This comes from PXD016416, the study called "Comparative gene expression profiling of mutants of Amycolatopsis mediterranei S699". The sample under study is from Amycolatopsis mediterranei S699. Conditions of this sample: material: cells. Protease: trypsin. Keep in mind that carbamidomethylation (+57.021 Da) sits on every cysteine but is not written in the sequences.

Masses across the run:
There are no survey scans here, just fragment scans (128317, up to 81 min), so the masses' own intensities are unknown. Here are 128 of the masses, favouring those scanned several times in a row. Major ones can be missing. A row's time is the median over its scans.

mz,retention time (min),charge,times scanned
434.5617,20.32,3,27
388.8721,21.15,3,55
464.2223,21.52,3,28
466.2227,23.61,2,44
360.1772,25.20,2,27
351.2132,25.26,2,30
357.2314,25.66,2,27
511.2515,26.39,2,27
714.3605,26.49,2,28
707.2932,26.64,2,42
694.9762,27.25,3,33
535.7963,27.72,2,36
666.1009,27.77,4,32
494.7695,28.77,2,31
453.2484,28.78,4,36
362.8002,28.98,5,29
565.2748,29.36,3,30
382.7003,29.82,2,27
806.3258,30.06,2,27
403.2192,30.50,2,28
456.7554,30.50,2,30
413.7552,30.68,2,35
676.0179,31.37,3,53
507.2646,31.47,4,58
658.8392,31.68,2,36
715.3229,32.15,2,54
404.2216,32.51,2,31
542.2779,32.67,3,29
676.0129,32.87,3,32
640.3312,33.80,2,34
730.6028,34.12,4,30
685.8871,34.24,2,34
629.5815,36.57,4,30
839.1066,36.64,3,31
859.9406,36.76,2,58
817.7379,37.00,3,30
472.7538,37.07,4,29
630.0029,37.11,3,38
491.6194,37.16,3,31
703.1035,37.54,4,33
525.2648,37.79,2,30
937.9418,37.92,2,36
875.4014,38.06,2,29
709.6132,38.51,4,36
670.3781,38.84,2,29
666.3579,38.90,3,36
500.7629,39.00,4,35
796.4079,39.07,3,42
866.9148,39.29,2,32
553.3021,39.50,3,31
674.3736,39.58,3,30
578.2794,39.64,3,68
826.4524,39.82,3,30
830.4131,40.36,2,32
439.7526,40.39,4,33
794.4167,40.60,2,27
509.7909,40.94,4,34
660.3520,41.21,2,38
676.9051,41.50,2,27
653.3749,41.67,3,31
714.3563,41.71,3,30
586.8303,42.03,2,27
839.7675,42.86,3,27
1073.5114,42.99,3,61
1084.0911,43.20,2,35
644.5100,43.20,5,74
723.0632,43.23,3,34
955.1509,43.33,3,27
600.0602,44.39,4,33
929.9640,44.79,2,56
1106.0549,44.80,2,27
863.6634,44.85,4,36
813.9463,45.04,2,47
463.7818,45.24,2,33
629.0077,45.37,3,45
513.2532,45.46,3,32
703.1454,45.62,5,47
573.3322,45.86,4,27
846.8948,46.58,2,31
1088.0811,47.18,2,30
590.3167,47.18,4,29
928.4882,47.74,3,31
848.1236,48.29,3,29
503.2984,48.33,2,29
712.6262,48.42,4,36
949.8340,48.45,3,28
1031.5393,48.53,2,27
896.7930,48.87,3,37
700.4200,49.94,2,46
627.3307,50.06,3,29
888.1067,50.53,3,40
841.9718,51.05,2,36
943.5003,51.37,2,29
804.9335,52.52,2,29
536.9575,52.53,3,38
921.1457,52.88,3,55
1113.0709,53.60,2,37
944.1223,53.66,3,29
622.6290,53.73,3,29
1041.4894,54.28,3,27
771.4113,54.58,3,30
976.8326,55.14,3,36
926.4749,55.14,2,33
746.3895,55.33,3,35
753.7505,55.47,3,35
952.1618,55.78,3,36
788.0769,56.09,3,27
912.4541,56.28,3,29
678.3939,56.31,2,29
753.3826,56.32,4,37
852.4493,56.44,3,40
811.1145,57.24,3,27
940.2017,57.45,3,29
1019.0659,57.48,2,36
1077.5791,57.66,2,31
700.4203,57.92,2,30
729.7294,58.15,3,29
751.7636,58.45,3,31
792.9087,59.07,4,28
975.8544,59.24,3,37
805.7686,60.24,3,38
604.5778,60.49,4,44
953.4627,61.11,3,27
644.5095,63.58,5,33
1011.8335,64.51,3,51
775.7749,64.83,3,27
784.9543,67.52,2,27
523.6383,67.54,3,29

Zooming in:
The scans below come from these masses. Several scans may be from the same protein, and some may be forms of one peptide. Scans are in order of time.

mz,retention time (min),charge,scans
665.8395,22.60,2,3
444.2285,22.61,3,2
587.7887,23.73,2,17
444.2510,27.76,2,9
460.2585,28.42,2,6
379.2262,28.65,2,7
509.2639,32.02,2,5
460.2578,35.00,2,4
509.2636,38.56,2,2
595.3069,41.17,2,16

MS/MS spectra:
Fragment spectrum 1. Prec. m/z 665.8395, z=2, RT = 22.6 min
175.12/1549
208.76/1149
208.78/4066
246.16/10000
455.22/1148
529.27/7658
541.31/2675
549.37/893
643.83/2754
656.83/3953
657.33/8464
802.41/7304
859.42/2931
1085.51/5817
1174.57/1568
First choice: RAVSDASATPEAR
Estimated confidence: 0.90
Peak annotations:
175.12,y_1
246.16,y_2
455.22,y_4-NH3
529.27,b_5
656.83,precursor-H2O^2
657.33,precursor-NH3^2
802.41,y_8
859.42,b_9
1085.51,b_11
1174.57,y_12

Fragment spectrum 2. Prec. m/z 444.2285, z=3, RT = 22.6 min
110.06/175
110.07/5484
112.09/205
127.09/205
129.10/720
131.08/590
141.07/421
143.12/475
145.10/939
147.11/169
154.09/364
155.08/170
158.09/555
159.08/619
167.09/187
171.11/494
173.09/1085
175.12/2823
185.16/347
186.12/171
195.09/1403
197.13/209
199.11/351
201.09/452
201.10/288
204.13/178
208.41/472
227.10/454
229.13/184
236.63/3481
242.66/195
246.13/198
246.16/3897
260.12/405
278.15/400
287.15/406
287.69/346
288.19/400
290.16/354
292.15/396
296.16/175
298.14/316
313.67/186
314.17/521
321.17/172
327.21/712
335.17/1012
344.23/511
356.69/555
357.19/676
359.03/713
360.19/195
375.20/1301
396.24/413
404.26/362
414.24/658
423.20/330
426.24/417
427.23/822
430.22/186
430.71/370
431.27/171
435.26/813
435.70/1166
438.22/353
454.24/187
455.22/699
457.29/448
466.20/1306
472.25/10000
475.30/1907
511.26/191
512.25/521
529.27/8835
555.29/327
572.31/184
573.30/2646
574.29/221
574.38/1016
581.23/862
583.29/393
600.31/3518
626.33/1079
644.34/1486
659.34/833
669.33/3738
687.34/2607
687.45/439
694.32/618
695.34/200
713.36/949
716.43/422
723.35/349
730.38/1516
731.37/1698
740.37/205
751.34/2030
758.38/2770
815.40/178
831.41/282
Same neutral mass as scan 1, in a different charge state and at about the same time. The peaks in common include that scan's b_5, y_1 and y_2.
First choice: RAVSDASATPEAR
Estimated confidence: 0.99
Peak annotations:
112.09,R-NH3 immonium
131.08,int AS-CO
141.07,int AS-H2O
143.12,int AV-CO
145.10,int AT-CO
155.08,int AT-H2O
158.09,y_1-NH3
159.08,int AS
171.11,int AV
173.09,int AT
175.12,y_1
199.11,int TP
201.09,int EA
227.10,int PE
229.13,y_2-NH3
236.63,y_4^2
246.16,y_2
260.12,int SAT
278.15,y_5-H2O^2
287.15,y_5^2
292.15,b_6-NH3^2
298.14,int PEA
313.67,y_6-H2O^2
327.21,b_3
335.17,b_7-H2O^2
357.19,y_3-H2O
375.20,y_3
396.24,b_4-H2O
414.24,b_4
430.22,b_9^2
454.24,y_4-H2O
455.22,y_4-NH3
472.25,y_4
511.26,b_5-H2O
512.25,b_5-NH3
529.27,b_5
555.29,y_5-H2O
572.31,a_6
573.30,y_5
583.29,b_6-NH3
600.31,b_6
626.33,y_6-H2O
644.34,y_6
659.34,a_7
669.33,b_7-H2O
687.34,b_7
713.36,y_7-H2O
730.38,a_8
731.37,y_7
740.37,b_8-H2O
758.38,b_8

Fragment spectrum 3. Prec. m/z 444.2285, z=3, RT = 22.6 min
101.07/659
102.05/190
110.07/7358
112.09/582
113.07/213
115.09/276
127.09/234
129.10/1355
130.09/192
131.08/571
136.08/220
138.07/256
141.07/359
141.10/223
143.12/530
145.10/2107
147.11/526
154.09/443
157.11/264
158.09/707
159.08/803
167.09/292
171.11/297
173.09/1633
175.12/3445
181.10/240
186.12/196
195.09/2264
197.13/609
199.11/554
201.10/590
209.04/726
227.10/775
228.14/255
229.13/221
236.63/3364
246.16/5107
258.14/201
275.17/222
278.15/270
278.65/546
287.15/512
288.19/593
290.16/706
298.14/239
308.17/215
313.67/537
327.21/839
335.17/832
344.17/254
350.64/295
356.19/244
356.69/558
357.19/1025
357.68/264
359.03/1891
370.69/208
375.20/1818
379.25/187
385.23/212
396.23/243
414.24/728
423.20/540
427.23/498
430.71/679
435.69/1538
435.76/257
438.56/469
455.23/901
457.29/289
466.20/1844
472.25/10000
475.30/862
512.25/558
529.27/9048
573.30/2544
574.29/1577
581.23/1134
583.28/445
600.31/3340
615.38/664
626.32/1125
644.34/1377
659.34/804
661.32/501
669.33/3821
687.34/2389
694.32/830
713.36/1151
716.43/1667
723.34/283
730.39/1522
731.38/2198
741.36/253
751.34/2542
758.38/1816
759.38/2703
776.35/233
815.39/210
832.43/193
The same precursor as scan 2 and at about the same time. Recurring here: scan 2's y_1, y_2, y_3, y_4, y_4^2, y_5, y_5^2 and y_6.
First choice: RAVSDASATPEAR
Estimated confidence: 0.99
Peak annotations:
102.05,E immonium
112.09,R-NH3 immonium
131.08,int AS-CO
141.07,int AS-H2O
143.12,int AV-CO
145.10,int AT-CO
157.11,y_1-H2O
158.09,y_1-NH3
159.08,int AS
171.11,int AV
173.09,int AT
175.12,y_1
181.10,int TP-H2O
199.11,int TP
227.10,int PE
228.14,b_2
229.13,y_2-NH3
236.63,y_4^2
246.16,y_2
258.14,int AVS
278.15,y_5-H2O^2
287.15,y_5^2
298.14,int PEA
313.67,y_6-H2O^2
327.21,b_3
335.17,b_7-H2O^2
344.17,b_7^2
357.19,y_3-H2O
370.69,b_8-H2O^2
375.20,y_3
396.23,b_4-H2O
414.24,b_4
455.23,y_4-NH3
472.25,y_4
512.25,b_5-NH3
529.27,b_5
573.30,y_5
583.28,b_6-NH3
600.31,b_6
626.32,y_6-H2O
644.34,y_6
659.34,a_7
669.33,b_7-H2O
687.34,b_7
713.36,y_7-H2O
730.39,a_8
741.36,b_8-NH3
758.38,b_8

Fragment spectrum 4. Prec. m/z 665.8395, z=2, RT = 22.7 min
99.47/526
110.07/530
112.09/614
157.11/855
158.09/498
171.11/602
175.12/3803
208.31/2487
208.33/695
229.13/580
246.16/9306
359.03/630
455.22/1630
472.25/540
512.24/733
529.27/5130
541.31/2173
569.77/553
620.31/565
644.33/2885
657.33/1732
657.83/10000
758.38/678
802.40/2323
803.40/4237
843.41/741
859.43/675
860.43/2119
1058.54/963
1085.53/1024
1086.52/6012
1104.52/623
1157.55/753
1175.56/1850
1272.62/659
The same precursor as scan 1 and at about the same time. Recurring here: that scan's b_5, b_9, b_11, y_1, y_2 and y_8.
First choice: RAVSDASATPEAR
Estimated confidence: 0.99
Peak annotations:
112.09,R-NH3 immonium
157.11,y_1-H2O
158.09,y_1-NH3
171.11,int AV
175.12,y_1
229.13,y_2-NH3
246.16,y_2
455.22,y_4-NH3
472.25,y_4
512.24,b_5-NH3
529.27,b_5
569.77,b_12-H2O^2
644.33,y_6
758.38,b_8
802.40,y_8
859.43,b_9
1085.53,b_11
1157.55,y_12-NH3

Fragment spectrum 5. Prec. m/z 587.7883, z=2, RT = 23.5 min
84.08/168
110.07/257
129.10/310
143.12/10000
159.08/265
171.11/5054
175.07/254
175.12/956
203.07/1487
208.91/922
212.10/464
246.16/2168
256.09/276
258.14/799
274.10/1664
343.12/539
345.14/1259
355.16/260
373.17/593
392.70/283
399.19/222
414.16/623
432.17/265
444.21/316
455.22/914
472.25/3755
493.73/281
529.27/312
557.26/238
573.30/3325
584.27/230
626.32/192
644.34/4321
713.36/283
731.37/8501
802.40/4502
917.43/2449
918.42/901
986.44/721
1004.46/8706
Against scan 2, the neutral mass is about 156.10 Da lighter. Shared peaks include scan 2's y_1, y_2, y_4, y_5, y_6 and y_7. Shifted by that mass: scan 2's b_3 to 171.11 (b_2 here), b_4 to 258.14 (b_3 here), b_5 to 373.17 (b_4 here), b_6 to 444.21 (b_5 here).
First choice: AVSDASATPEAR
Estimated confidence: 0.99
Peak annotations:
143.12,a_2
159.08,int AS
171.11,b_2
175.07,int SD-CO
175.12,y_1
203.07,int SD
246.16,y_2
256.09,int SDA-H2O
258.14,b_3
274.10,int SDA
345.14,int DASA
355.16,b_4-H2O
373.17,b_4
392.70,y_8-H2O^2
399.19,int ATPE
444.21,b_5
455.22,y_4-NH3
472.25,y_4
493.73,y_10-H2O^2
573.30,y_5
584.27,b_7-H2O
626.32,y_6-H2O
644.34,y_6
713.36,y_7-H2O
731.37,y_7
802.40,y_8
917.43,y_9
1004.46,y_10

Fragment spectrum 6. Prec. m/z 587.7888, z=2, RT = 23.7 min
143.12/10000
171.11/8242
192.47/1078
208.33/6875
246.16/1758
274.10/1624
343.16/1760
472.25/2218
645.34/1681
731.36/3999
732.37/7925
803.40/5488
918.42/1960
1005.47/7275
Same precursor as scan 5 and at about the same time. The peaks in common include scan 5's b_2, y_2, y_4 and y_7.
First choice: AVSDASATPEAR
Estimated confidence: 0.90
Peak annotations:
143.12,a_2
171.11,b_2
246.16,y_2
274.10,int SDA
472.25,y_4
731.36,y_7

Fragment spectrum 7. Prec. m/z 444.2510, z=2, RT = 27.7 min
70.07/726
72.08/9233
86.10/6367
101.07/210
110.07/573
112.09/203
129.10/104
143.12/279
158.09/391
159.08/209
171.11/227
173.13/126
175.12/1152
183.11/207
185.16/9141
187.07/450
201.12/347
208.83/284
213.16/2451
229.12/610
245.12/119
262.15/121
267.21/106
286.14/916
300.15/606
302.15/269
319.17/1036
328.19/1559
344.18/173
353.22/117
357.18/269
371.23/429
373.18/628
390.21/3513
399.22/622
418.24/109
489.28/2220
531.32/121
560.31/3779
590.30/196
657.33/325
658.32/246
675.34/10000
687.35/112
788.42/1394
First choice: VLDAVAGSR
Estimated confidence: 0.99
Peak annotations:
72.08,V immonium
86.10,L/I immonium
112.09,R-NH3 immonium
143.12,int AV-CO
158.09,y_1-NH3
159.08,int DA-CO
171.11,int AV
175.12,y_1
185.16,a_2
187.07,int DA
201.12,int LD-CO
213.16,b_2
229.12,int LD
245.12,y_2-NH3
262.15,y_2
286.14,int DAV
300.15,int LDA
302.15,y_3-NH3
319.17,y_3
328.19,b_3
357.18,int DAVA
371.23,a_4
373.18,y_4-NH3
390.21,y_4
399.22,b_4
489.28,y_5
560.31,y_6
657.33,y_7-H2O
675.34,y_7
788.42,y_8

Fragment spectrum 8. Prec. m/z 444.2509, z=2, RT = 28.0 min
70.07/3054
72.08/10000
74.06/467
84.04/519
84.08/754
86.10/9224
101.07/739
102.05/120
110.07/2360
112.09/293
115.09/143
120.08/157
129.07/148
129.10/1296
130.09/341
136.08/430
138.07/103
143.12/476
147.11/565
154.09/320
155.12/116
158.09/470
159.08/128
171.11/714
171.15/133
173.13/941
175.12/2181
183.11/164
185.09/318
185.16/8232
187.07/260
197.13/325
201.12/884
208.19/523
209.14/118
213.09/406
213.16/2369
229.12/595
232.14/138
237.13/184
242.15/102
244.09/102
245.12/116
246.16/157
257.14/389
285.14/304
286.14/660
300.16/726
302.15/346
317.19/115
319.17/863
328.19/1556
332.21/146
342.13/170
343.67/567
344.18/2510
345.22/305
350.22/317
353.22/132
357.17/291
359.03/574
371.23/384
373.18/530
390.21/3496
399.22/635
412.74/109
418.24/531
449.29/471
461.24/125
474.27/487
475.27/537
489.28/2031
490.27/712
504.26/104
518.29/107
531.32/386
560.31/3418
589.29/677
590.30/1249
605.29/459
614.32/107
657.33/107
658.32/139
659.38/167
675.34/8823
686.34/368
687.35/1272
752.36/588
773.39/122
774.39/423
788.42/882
The same precursor as scan 7 and at about the same time. The peaks in common include scan 7's b_4, y_1, y_3, y_4, y_5, y_6, y_7 and y_8.
First choice: VLDAVAGSR
Estimated confidence: 0.99
Peak annotations:
72.08,V immonium
86.10,L/I immonium
101.07,int AG-CO
112.09,R-NH3 immonium
129.07,int AG
143.12,int AV-CO
158.09,y_1-NH3
159.08,int DA-CO
171.11,int AV
175.12,y_1
185.16,a_2
187.07,int DA
213.16,b_2
229.12,int LD
242.15,int AVA
245.12,y_2-NH3
286.14,int DAV
300.16,int LDA
302.15,y_3-NH3
319.17,y_3
328.19,b_3
357.17,int DAVA
371.23,a_4
373.18,y_4-NH3
390.21,y_4
399.22,b_4
489.28,y_5
560.31,y_6
657.33,y_7-H2O
658.32,y_7-NH3
675.34,y_7
788.42,y_8
Apparently also in the isolation window: LSPDEVAR [z=2] - b_2 201.12, y_2 246.16, y_3 345.22, y_4 474.27, y_5 589.29, y_6 686.34

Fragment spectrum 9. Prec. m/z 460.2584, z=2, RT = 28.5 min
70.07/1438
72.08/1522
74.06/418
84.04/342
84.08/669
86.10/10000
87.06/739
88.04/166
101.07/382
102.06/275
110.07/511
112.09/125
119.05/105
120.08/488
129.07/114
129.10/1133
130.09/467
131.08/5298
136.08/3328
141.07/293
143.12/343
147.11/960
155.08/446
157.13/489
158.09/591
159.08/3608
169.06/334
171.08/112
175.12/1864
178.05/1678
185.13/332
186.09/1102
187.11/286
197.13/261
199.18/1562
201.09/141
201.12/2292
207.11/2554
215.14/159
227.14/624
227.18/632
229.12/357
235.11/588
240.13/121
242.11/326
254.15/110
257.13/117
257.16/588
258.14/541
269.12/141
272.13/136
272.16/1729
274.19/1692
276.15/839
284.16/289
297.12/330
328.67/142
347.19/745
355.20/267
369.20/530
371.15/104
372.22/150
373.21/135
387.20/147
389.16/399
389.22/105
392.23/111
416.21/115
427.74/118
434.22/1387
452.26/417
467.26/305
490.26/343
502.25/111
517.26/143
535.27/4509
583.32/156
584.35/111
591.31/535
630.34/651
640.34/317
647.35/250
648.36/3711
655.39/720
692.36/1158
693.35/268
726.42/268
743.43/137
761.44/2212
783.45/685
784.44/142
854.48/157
First choice: SALLTSAEK
Estimated confidence: 0.99
Peak annotations:
74.06,T immonium
84.04,E-H2O immonium
84.08,K-NH3 immonium
86.10,L/I immonium
102.06,E immonium
129.10,y_1-H2O
130.09,y_1-NH3
131.08,a_2
141.07,b_2-H2O
147.11,y_1
157.13,int AL-CO
159.08,b_2
185.13,int AL
197.13,int LT-H2O
199.18,int LL-CO
201.09,int AE
215.14,int LT
227.18,int LL
254.15,b_3-H2O
258.14,y_2-H2O
272.16,b_3
276.15,y_2
347.19,y_3
372.22,y_7-H2O^2
373.21,int LTSA
389.16,int TSAE
416.21,y_4-H2O
434.22,y_4
517.26,y_5-H2O
535.27,y_5
630.34,y_6-H2O
648.36,y_6
743.43,y_7-H2O
761.44,y_7
Apparently also in the isolation window: DLTTTDVR [z=2] - y_1 175.12, b_2 229.12, y_2 274.19, y_3 389.22, y_4 490.26, y_5 591.31, y_6 692.36

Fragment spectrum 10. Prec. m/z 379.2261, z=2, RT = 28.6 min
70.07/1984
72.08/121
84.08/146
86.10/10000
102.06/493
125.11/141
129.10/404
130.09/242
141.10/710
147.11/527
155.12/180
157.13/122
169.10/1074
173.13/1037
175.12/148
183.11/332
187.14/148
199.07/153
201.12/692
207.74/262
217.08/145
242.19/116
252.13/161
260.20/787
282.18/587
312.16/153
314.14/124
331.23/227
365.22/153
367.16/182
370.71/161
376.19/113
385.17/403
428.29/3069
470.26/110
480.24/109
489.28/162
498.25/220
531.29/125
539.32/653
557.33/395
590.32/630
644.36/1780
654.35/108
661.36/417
First choice: LSEPALK
Estimated confidence: 0.99
Peak annotations:
70.07,P immonium
84.08,K-NH3 immonium
86.10,L/I immonium
102.06,E immonium
129.10,y_1-H2O
130.09,y_1-NH3
141.10,int PA-CO
147.11,y_1
169.10,int PA
173.13,a_2
183.11,b_2-H2O
199.07,int SE-H2O
201.12,b_2
217.08,int SE
242.19,y_2-H2O
260.20,y_2
282.18,int PAL
312.16,b_3-H2O
314.14,int SEP
331.23,y_3
385.17,int SEPA
428.29,y_4
470.26,a_5
480.24,b_5-H2O
498.25,b_5
539.32,y_5-H2O
557.33,y_5
644.36,y_6

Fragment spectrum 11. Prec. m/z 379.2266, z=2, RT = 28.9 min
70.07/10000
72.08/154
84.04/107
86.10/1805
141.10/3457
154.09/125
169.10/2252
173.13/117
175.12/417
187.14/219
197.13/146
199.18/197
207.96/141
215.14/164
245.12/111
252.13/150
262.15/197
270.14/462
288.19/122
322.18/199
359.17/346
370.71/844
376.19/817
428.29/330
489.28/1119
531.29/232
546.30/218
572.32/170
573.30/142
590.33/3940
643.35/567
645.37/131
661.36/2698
First choice: LSEPALK
Estimated confidence: 0.60
Peak annotations:
70.07,P immonium
84.04,E-H2O immonium
86.10,L/I immonium
173.13,a_2
428.29,y_4

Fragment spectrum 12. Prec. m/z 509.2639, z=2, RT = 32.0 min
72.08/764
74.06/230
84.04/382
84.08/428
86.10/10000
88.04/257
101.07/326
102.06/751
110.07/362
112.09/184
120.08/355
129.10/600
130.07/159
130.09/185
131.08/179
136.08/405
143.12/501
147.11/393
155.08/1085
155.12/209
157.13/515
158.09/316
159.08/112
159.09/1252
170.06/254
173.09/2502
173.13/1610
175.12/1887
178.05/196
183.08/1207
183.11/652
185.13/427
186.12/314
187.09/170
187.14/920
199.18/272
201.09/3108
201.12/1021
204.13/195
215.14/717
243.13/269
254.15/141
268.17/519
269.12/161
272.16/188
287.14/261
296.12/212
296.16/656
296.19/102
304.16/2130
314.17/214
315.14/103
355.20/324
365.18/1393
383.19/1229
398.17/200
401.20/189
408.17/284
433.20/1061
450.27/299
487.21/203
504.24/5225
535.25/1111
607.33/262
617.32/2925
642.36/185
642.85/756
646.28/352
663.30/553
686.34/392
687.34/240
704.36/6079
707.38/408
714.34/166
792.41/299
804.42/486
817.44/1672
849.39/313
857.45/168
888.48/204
First choice: EALSLAEER
Estimated confidence: 0.99
Peak annotations:
84.04,E-H2O immonium
86.10,L/I immonium
102.06,a_1
112.09,R-NH3 immonium
157.13,int AL-CO
158.09,y_1-NH3
173.09,a_2
173.13,int LS-CO
175.12,y_1
183.08,b_2-H2O
183.11,int LS-H2O
185.13,int AL
201.09,b_2
201.12,int LS
254.15,int ALS-H2O
272.16,int ALS
287.14,y_2-NH3
296.16,b_3-H2O
304.16,y_2
314.17,b_3
383.19,b_4-H2O
401.20,b_4
433.20,y_3
487.21,y_4-NH3
504.24,y_4
617.32,y_5
686.34,y_6-H2O
704.36,y_6
817.44,y_7
888.48,y_8

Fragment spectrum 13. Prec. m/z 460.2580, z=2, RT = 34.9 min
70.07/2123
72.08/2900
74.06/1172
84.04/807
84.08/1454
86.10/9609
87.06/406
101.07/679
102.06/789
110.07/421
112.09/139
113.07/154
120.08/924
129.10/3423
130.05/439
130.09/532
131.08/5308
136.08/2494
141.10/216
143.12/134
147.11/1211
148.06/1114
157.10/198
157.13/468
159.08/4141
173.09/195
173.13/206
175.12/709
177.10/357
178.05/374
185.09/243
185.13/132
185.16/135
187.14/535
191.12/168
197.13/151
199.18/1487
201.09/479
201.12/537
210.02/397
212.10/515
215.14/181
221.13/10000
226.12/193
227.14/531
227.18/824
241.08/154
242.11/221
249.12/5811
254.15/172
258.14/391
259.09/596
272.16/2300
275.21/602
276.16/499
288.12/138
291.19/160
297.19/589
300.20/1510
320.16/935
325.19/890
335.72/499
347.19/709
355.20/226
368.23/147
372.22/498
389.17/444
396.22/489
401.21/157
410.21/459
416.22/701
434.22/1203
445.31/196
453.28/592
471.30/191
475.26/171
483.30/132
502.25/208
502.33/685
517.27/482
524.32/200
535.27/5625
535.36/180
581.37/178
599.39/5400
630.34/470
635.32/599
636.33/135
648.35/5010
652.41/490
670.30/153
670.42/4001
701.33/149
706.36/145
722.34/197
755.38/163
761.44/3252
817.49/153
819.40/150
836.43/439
The same precursor as scan 9, but 6 min later. The peaks in common include that scan's b_3, y_1, y_2, y_3, y_4, y_5, y_6 and y_7.
First choice: SALLTSAEK
Estimated confidence: 0.99
Peak annotations:
74.06,T immonium
84.04,E-H2O immonium
84.08,K-NH3 immonium
86.10,L/I immonium
102.06,E immonium
129.10,y_1-H2O
130.09,y_1-NH3
131.08,a_2
147.11,y_1
159.08,b_2
254.15,b_3-H2O
258.14,y_2-H2O
272.16,b_3
276.16,y_2
288.12,int SAE
347.19,y_3
372.22,y_7-H2O^2
389.17,int TSAE
434.22,y_4
517.27,y_5-H2O
535.27,y_5
630.34,y_6-H2O
648.35,y_6
761.44,y_7
Apparently also in the isolation window: TFAPGGLKK [z=2] - b_2 249.12, y_2 275.21, b_3 320.16, y_4 445.31, y_5 502.33, y_6 599.39, y_7 670.42, y_8 817.49

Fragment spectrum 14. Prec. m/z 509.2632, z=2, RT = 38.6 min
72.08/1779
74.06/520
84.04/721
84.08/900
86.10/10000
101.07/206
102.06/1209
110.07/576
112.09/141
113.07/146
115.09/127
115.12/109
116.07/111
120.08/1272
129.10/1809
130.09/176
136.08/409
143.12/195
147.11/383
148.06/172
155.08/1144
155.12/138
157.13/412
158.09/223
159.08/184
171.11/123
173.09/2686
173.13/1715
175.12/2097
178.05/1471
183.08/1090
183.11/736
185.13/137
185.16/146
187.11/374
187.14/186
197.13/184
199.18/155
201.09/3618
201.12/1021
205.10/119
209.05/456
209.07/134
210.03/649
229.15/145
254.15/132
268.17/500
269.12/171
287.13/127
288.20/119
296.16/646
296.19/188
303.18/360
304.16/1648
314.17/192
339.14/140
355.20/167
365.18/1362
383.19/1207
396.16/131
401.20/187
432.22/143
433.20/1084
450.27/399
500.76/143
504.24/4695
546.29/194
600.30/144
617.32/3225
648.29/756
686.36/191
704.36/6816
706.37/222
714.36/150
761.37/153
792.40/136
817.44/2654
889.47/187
The same precursor as scan 12, but 7 min later. Recurring here: scan 12's b_4, y_1, y_2, y_3, y_4, y_5, y_6 and y_7.
First choice: EALSLAEER
Estimated confidence: 0.99
Peak annotations:
84.04,E-H2O immonium
86.10,L/I immonium
102.06,a_1
112.09,R-NH3 immonium
157.13,int AL-CO
158.09,y_1-NH3
173.09,a_2
173.13,int LS-CO
175.12,y_1
183.08,b_2-H2O
183.11,int LS-H2O
185.13,int AL
201.09,b_2
201.12,int LS
287.13,y_2-NH3
296.16,b_3-H2O
304.16,y_2
314.17,b_3
383.19,b_4-H2O
401.20,b_4
433.20,y_3
504.24,y_4
600.30,y_5-NH3
617.32,y_5
704.36,y_6
817.44,y_7

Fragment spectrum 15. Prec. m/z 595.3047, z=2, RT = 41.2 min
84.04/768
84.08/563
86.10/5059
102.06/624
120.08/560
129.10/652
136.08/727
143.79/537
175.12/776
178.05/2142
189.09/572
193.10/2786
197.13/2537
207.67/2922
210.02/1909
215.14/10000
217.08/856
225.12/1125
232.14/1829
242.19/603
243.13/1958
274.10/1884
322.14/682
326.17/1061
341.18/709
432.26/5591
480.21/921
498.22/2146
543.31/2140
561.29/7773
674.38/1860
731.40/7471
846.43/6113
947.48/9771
First choice: ELTDGLESLGR
Estimated confidence: 0.99
Peak annotations:
84.04,E-H2O immonium
86.10,L/I immonium
102.06,a_1
175.12,y_1
189.09,int TD-CO
215.14,a_2
217.08,int TD
225.12,b_2-H2O
232.14,y_2
243.13,b_2
274.10,int TDG
326.17,b_3-H2O
432.26,y_4
498.22,b_5-H2O
561.29,y_5
674.38,y_6
731.40,y_7
846.43,y_8
947.48,y_9

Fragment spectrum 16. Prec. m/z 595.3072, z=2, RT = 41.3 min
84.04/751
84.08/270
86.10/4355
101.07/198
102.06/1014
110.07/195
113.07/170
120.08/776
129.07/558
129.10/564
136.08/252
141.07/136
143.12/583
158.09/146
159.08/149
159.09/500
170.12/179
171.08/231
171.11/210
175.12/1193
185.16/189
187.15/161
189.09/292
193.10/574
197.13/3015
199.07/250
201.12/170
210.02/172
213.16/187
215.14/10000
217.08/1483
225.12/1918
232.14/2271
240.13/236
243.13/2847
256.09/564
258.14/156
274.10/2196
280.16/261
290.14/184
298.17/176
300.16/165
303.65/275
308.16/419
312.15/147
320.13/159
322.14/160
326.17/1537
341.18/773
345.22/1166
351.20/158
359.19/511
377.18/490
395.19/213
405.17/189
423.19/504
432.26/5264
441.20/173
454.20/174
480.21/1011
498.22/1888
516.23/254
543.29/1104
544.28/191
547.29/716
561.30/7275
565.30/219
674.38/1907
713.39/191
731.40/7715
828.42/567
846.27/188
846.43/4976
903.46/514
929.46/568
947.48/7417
The same precursor as scan 15 and at about the same time. The peaks in common include that scan's y_1, y_2, y_4, y_5, y_6, y_7, y_8 and y_9.
First choice: ELTDGLESLGR
Estimated confidence: 0.99
Peak annotations:
84.04,E-H2O immonium
86.10,L/I immonium
102.06,a_1
143.12,int GL-CO
158.09,y_1-NH3
171.11,int GL
175.12,y_1
189.09,int TD-CO
199.07,int TD-H2O
201.12,int SL
215.14,a_2
217.08,int TD
225.12,b_2-H2O
232.14,y_2
240.13,int SLG-H2O
243.13,b_2
256.09,int TDG-H2O
258.14,int SLG
274.10,int TDG
300.16,int GLE
326.17,b_3-H2O
345.22,y_3
432.26,y_4
441.20,b_4-H2O
498.22,b_5-H2O
516.23,b_5
543.29,y_5-H2O
561.30,y_5
674.38,y_6
713.39,y_7-H2O
731.40,y_7
828.42,y_8-H2O
846.43,y_8
947.48,y_9

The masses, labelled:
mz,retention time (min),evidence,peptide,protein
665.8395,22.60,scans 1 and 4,RAVSDASATPEAR,atpH
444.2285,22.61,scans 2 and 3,RAVSDASATPEAR,atpH
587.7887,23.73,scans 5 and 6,AVSDASATPEAR,atpH
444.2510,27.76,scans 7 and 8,VLDAVAGSR,atpH
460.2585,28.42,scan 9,SALLTSAEK,atpH
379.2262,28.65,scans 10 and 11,LSEPALK,atpH
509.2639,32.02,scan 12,EALSLAEER,atpH
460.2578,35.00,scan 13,SALLTSAEK,atpH
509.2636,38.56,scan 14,EALSLAEER,atpH
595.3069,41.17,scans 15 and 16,ELTDGLESLGR,atpH

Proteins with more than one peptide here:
- Scans 1, 2, 3, 4, 5, 6, 7, 8, 9, 10, 12, 13, 14, 15 and 16: 7 peptides of ATP synthase subunit delta (atpH, A0A9R0P4Z2). These scans cover residues 9-17, 51-63, 75-90 and 96-115 of its 274 residues. Scan 11 may belong here too.